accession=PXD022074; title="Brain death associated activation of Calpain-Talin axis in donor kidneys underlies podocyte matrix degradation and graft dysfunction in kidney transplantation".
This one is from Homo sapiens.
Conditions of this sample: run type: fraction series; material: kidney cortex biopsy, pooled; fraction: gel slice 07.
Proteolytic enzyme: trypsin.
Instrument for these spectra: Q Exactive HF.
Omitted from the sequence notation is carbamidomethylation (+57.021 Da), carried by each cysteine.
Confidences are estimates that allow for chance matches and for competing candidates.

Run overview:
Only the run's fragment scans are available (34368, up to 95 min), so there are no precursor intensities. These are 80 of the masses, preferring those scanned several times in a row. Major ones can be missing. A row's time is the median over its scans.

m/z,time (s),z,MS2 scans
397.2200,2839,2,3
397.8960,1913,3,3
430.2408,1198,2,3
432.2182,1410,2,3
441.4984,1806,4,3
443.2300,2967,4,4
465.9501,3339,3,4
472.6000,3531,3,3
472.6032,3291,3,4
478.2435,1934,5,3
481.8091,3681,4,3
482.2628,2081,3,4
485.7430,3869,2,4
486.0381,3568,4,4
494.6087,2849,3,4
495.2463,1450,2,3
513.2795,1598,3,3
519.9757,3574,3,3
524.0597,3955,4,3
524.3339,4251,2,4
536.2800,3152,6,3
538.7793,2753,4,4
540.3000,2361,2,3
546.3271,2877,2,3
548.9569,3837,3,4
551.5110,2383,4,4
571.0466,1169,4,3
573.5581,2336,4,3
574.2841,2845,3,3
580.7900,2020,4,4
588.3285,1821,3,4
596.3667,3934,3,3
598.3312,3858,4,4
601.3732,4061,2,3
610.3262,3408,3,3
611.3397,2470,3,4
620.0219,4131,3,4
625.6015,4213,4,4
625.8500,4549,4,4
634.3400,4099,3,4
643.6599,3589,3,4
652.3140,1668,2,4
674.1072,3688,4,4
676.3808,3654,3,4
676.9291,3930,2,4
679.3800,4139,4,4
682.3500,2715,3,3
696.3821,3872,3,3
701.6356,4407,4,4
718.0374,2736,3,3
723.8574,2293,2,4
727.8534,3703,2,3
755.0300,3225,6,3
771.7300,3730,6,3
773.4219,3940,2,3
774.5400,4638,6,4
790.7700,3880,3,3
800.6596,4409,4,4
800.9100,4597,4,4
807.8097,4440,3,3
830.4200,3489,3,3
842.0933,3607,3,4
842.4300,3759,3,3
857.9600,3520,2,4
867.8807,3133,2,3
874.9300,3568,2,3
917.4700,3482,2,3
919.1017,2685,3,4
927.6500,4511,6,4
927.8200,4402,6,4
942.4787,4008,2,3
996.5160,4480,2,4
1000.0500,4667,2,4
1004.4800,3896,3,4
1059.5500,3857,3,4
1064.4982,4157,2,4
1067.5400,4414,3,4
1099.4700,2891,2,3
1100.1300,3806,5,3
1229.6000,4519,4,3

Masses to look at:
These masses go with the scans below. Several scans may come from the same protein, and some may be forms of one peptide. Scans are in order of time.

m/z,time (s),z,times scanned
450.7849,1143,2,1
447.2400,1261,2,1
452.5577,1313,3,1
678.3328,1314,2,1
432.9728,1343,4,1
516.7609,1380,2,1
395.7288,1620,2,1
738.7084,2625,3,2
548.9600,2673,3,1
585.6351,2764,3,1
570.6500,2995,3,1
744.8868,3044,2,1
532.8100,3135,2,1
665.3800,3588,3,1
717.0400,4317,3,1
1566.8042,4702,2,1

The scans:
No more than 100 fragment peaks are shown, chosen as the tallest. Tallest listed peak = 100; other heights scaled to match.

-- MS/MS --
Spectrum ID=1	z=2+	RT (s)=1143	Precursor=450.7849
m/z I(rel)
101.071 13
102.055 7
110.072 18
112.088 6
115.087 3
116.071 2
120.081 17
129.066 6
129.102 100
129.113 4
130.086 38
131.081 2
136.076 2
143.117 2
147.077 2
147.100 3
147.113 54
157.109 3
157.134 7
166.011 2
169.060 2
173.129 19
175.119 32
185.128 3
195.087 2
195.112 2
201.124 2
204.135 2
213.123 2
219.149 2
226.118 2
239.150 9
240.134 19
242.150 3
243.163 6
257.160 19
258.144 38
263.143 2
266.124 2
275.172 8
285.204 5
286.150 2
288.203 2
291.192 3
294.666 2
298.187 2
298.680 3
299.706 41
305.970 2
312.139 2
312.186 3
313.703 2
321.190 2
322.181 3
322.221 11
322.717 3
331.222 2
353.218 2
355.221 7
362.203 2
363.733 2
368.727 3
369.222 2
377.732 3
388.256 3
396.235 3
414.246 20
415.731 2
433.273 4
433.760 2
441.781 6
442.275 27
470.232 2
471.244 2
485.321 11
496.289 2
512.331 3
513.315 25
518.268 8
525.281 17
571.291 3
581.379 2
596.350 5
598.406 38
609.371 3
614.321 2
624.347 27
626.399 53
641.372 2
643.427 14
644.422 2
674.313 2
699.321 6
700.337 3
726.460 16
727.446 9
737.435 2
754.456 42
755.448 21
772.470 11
Proposed sequence: RKEVLQK [85%]
Marked peaks: 147.113 is y1 +K | 275.172 is y2 +Q | 388.256 is y3 +L | 285.204 is b2 +RK | 414.246 is b3 +E | 513.315 is b4 +V | 257.160 is b4++ | 626.399 is b5 +L | 313.703 is b5++ | 754.456 is b6 +Q | 377.732 is b6++ | 129.102 is y1-H2O | 130.086 is y1-NH3 | 258.144 is y2-NH3 | 363.733 is y6-H2O++ | 396.235 is b3-H2O | 496.289 is b4-NH3 | 609.371 is b5-NH3 | 737.435 is b6-NH3 | 368.727 is b6-H2O++ | 369.222 is b6-NH3++ | 129.113 is a1 | 485.321 is a4 | 598.406 is a5 | 726.460 is a6 | 441.781 is precursor-H2O++ | 442.275 is precursor-NH3++ | 101.071 is imm. Q | 102.055 is imm. E | 112.088 is imm. R-NH3

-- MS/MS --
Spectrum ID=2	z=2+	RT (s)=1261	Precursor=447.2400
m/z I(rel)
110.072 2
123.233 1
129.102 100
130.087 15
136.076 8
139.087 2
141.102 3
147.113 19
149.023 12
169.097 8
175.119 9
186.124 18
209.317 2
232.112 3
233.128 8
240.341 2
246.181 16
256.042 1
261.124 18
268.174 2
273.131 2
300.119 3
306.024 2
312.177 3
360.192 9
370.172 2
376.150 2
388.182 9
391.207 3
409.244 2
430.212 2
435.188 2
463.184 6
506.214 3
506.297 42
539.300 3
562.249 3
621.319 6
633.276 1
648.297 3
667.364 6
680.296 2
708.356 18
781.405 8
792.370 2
Proposed sequence: GKSDPYVK [99%]
Marked peaks: 147.113 is y1 +K | 246.181 is y2 +V | 409.244 is y3 +Y | 506.297 is y4 +P | 621.319 is y5 +D | 708.356 is y6 +S | 186.124 is b2 +GK | 388.182 is b4 +SD | 648.297 is b6 +PY | 129.102 is y1-H2O | 130.087 is y1-NH3 | 169.097 is b2-NH3 | 370.172 is b4-H2O | 233.128 is internal PY-CO | 261.124 is internal PY | 300.119 is internal SDP | 360.192 is internal PYV | 376.150 is internal DPY | 463.184 is internal SDPY | 136.076 is imm. Y

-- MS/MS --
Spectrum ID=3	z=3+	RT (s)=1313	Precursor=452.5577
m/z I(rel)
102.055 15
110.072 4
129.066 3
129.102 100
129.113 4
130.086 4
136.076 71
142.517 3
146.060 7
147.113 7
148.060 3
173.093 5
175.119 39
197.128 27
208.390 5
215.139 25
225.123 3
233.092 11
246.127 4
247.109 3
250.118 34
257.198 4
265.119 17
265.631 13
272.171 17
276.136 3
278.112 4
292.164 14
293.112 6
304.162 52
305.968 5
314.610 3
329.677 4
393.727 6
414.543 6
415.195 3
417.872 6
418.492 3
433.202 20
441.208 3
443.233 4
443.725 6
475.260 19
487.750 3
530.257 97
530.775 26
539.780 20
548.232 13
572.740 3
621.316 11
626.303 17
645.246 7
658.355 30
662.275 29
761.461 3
Proposed sequence: NYEYKKPEER [99%]
Marked peaks: 175.119 is y1 +R | 304.162 is y2 +E | 433.202 is y3 +E | 530.257 is y4 +P | 265.631 is y4++ | 658.355 is y5 +K | 329.677 is y5++ | 393.727 is y6++ +K | 475.260 is y7++ +Y | 539.780 is y8++ +E | 621.316 is y9++ +Y | 414.543 is y9+++ | 278.112 is b2 +NY | 415.195 is y3-H2O | 530.775 is y8-H2O++ | 250.118 is a2 | 257.198 is internal KK | 265.119 is internal YE-CO | 292.164 is internal YK | 293.112 is internal YE | 102.055 is imm. E | 129.113 is imm. R | 136.076 is imm. Y

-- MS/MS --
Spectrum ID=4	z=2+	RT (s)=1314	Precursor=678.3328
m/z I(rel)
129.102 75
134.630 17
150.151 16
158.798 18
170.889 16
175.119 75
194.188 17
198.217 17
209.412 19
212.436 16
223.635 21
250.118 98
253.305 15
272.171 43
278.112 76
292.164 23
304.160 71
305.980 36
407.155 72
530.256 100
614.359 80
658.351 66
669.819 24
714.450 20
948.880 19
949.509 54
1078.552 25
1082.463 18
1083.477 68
Same neutral mass as scan 3, at another charge and at about the same time. Shared peaks include scan 3's b2, y1, y2, y4 and y5.
Proposed sequence: NYEYKKPEER [99%]
Marked peaks: 175.119 is y1 +R | 304.160 is y2 +E | 530.256 is y4 +PE | 658.351 is y5 +K | 949.509 is y7 +YK | 1078.552 is y8 +E | 278.112 is b2 +NY | 407.155 is b3 +E | 250.118 is a2 | 669.819 is precursor-NH3++ | 292.164 is internal YK

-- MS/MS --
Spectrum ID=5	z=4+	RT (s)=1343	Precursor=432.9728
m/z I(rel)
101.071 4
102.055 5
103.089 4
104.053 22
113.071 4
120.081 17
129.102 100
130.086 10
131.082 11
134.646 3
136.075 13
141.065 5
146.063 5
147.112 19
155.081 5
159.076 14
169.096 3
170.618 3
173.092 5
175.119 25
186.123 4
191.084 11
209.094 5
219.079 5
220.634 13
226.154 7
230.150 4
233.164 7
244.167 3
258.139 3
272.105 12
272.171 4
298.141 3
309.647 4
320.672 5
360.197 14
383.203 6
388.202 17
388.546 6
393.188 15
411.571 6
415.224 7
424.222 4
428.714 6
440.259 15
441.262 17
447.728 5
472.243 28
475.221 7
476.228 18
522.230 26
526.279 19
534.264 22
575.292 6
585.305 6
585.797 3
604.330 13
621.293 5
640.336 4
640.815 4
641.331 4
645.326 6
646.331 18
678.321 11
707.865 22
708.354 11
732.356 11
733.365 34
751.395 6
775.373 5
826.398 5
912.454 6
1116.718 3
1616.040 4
Proposed sequence: KGEPEREKPGVESMR [99%]
Marked peaks: 175.119 is y1 +R | 393.188 is y3 +SM | 522.230 is y4 +E | 621.293 is y5 +V | 678.321 is y6 +G | 775.373 is y7 +P | 707.865 is y12++ | 472.243 is y12+++ | 534.264 is y14+++ +GE | 186.123 is b2 +KG | 826.398 is b7 | 526.279 is b9++ +KP | 604.330 is b11++ +GV | 585.797 is y10-H2O++ | 169.096 is b2-NH3 | 298.141 is b3-NH3 | 428.714 is precursor-NH3++++ | 383.203 is internal PER | 640.336 is internal PEREK | 102.055 is imm. E | 104.053 is imm. M

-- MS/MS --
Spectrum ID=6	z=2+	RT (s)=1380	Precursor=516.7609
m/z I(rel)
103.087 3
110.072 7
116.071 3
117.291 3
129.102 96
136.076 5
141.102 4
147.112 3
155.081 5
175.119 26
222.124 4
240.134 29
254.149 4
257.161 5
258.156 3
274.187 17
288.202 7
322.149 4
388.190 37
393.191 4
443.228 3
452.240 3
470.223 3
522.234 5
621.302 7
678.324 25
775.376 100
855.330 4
Against scan 5, this peptide measures about 696.35 Da lighter. Shared peaks include scan 5's y1, y3, y4, y5, y6 and y7.
Proposed sequence: EKPGVESMR [99%]
Marked peaks: 175.119 is y1 +R | 393.191 is y3 +SM | 522.234 is y4 +E | 621.302 is y5 +V | 678.324 is y6 +G | 775.376 is y7 +P | 388.190 is y7++ | 452.240 is y8++ +K | 240.134 is b2-H2O | 155.081 is internal PG | 254.149 is internal PGV | 470.223 is internal PGVES

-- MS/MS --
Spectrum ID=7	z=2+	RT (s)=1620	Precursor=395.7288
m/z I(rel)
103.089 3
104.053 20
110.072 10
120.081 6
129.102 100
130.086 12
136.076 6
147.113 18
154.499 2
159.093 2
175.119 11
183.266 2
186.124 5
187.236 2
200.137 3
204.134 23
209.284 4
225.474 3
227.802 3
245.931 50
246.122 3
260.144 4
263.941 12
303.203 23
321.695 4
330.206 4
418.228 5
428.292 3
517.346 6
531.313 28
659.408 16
Proposed sequence: MKLDVGK [99%]
Marked peaks: 147.113 is y1 +K | 204.134 is y2 +G | 303.203 is y3 +V | 418.228 is y4 +D | 531.313 is y5 +L | 659.408 is y6 +K | 330.206 is y6++ | 260.144 is b2 +MK | 129.102 is y1-H2O | 130.086 is y1-NH3 | 186.124 is y2-H2O | 321.695 is y6-NH3++ | 104.053 is imm. M

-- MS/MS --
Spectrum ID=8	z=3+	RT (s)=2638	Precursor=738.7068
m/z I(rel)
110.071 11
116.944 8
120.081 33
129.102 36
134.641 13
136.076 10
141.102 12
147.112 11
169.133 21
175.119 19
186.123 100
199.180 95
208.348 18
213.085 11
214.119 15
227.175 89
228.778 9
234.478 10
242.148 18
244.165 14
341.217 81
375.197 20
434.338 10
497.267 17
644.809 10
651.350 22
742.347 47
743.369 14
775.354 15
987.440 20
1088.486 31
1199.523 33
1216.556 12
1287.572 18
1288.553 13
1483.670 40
Proposed sequence: unassigned

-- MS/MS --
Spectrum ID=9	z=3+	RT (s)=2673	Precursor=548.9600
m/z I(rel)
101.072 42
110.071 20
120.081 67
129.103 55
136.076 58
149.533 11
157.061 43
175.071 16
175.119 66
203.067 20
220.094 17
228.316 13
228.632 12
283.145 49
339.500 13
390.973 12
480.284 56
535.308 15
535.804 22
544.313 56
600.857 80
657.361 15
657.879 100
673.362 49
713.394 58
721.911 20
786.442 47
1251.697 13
Proposed sequence: SDQNLQTALELTRR [90%]
Marked peaks: 175.119 is y1 +R | 480.284 is y8++ | 544.313 is y9++ +Q | 600.857 is y10++ +L | 657.879 is y11++ +N | 721.911 is y12++ +Q | 203.067 is b2 +SD | 657.361 is y5-NH3 | 535.308 is y9-H2O++ | 535.804 is y9-NH3++ | 713.394 is y12-NH3++ | 175.071 is a2 | 101.072 is imm. Q

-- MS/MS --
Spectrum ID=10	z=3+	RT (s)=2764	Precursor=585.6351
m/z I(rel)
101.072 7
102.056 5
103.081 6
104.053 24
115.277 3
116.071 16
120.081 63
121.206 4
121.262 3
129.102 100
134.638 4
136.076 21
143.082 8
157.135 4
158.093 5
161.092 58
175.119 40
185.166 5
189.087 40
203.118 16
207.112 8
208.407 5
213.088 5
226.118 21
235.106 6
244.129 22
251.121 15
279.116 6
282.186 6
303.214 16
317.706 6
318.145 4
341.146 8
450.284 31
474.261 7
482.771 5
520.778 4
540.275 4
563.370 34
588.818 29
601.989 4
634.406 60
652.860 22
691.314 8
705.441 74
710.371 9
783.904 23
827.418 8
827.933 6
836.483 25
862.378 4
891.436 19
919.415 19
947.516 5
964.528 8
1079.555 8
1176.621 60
Proposed sequence: TSFDKPDQMAALFKR [99%]
Marked peaks: 175.119 is y1 +R | 303.214 is y2 +K | 450.284 is y3 +F | 563.370 is y4 +L | 282.186 is y4++ | 634.406 is y5 +A | 317.706 is y5++ | 705.441 is y6 +A | 836.483 is y7 +M | 964.528 is y8 +Q | 482.771 is y8++ | 1079.555 is y9 +D | 1176.621 is y10 +P | 588.818 is y10++ | 652.860 is y11++ +K | 710.371 is y12++ +D | 783.904 is y13++ +F | 827.418 is y14++ +S | 189.087 is b2 +TS | 919.415 is b8 | 158.093 is y1-NH3 | 947.516 is y8-NH3 | 474.261 is y8-NH3++ | 318.145 is b3-H2O | 161.092 is a2 | 143.082 is internal AA | 207.112 is internal SF-CO | 213.088 is internal PD | 235.106 is internal SF | 244.129 is internal DK | 341.146 is internal PDQ | 101.072 is imm. Q | 104.053 is imm. M | 120.081 is imm. F

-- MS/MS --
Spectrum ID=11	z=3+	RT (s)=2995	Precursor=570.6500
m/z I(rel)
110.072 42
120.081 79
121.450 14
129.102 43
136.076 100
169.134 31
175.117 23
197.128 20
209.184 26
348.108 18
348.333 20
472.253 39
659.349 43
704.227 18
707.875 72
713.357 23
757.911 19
Proposed sequence: VPVPPNVAFELDRTR [90%]
Marked peaks: 175.117 is y1 +R | 659.349 is y11++ | 707.875 is y12++ +P | 472.253 is y12+++ | 197.128 is b2 +VP | 169.134 is a2 | 120.081 is imm. F

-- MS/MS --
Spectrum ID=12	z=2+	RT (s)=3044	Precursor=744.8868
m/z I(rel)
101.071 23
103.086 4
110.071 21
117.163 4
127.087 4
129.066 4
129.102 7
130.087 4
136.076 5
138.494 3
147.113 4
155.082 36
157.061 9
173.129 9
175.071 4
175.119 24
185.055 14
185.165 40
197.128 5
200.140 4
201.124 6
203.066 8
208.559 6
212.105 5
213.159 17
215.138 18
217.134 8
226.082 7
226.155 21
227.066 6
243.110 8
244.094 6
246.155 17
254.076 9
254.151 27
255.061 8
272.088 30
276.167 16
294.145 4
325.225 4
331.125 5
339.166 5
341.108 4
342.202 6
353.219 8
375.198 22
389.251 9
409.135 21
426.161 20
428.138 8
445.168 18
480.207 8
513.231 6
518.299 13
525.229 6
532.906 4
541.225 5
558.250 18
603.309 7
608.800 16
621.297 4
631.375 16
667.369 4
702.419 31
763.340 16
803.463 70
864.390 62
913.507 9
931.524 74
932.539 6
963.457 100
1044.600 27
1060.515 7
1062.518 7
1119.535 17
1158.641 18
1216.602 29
Proposed sequence: SDQNLQTALELTR [99%]
Marked peaks: 175.119 is y1 +R | 276.167 is y2 +T | 389.251 is y3 +L | 518.299 is y4 +E | 631.375 is y5 +L | 702.419 is y6 +A | 803.463 is y7 +T | 931.524 is y8 +Q | 1044.600 is y9 +L | 1158.641 is y10 +N | 203.066 is b2 +SD | 331.125 is b3 +Q | 445.168 is b4 +N | 558.250 is b5 +L | 913.507 is y8-H2O | 185.055 is b2-H2O | 428.138 is b4-NH3 | 541.225 is b5-NH3 | 175.071 is a2 | 101.071 is imm. Q

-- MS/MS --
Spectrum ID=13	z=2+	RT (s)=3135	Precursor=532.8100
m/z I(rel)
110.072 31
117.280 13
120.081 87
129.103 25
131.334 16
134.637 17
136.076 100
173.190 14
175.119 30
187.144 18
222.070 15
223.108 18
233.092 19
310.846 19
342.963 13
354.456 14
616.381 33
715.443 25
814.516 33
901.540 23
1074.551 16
Proposed sequence: YSVVQSLLR [99%]
Marked peaks: 175.119 is y1 +R | 616.381 is y5 | 715.443 is y6 +V | 814.516 is y7 +V | 901.540 is y8 +S | 233.092 is b2-H2O | 223.108 is a2 | 136.076 is imm. Y

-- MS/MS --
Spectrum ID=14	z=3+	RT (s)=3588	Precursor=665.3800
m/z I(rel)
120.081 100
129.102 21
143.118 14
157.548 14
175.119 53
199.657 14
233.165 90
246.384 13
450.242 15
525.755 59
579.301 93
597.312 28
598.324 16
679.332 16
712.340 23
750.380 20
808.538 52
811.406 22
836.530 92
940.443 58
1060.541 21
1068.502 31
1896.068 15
Proposed sequence: TAVLRVPVPPNVAFELDR selected as M+1 [90%]
Marked peaks: 175.119 is y1 +R | 679.332 is y5 | 750.380 is y6 +A | 1060.541 is y9 +PNV | 579.301 is y10++ +P | 836.530 is b8 | 808.538 is a8 | 120.081 is imm. F

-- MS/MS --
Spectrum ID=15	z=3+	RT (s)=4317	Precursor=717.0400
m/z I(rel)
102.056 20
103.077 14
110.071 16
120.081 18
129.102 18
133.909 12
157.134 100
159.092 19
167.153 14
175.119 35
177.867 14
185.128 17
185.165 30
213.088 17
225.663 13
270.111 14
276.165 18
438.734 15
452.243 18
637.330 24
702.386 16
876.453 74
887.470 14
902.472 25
Proposed sequence: unassigned

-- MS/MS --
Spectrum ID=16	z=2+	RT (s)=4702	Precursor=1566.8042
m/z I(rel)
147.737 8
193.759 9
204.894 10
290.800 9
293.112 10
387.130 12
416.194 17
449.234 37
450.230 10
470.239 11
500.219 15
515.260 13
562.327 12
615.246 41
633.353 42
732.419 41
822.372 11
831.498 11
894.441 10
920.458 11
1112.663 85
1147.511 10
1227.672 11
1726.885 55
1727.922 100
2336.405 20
Proposed sequence: VAMNVYELSSAAGLPCEIDPALVVALSSQK [90%]
Marked peaks: 449.234 is y4 | 562.327 is y5 +L | 633.353 is y6 +A | 732.419 is y7 +V | 831.498 is y8 +V | 1112.663 is y11 +PAL | 1227.672 is y12 +D | 1726.885 is y16 | 416.194 is b4 | 515.260 is b5 +V | 920.458 is b8 +YEL | 293.112 is internal YE | 387.130 is internal PCE

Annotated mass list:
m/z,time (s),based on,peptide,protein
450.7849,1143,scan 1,RKEVLQK,IPO7
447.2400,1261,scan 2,GKSDPYVK,ESYT1
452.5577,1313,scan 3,NYEYKKPEER,IPO7
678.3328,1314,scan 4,NYEYKKPEER,IPO7
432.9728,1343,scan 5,KGEPEREKPGVESMR,NCKAP1
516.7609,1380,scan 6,EKPGVESMR,NCKAP1
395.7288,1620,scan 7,MKLDVGK,ESYT1
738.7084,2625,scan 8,no label,-
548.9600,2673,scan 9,SDQNLQTALELTRR,IPO7
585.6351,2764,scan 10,TSFDKPDQMAALFKR,NCKAP1
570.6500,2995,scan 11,VPVPPNVAFELDRTR,ARHGEF1
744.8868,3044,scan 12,SDQNLQTALELTR,IPO7
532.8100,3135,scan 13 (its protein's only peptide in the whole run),YSVVQSLLR,ABTB2 (rests on one peptide)
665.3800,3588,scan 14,TAVLRVPVPPNVAFELDR selected as M+1,ARHGEF1
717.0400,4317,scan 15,no label,-
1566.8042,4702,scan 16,VAMNVYELSSAAGLPCEIDPALVVALSSQK,NCKAP1

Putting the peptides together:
- Scans 1, 3, 4, 9 and 12: 4 peptides of Importin-7 (IPO7, O95373). These scans cover residues 158-167, 404-410 and 490-503 of its 1038 residues.
- Scans 2 and 7: 2 peptides of Extended synaptotagmin-1 (ESYT1, Q9BSJ8). These scans cover residues 416-422 and 672-679 of its 1104 residues.
- Scans 5, 6, 10 and 16: 4 peptides of Nck-associated protein 1 (NCKAP1, Q9Y2A7). These scans cover residues 652-666, 882-896 and 954-983 of its 1128 residues.
- Scans 11 and 14: 2 peptides of Rho guanine nucleotide exchange factor 1 (ARHGEF1, Q92888). These scans cover residues 107-126 of its 912 residues.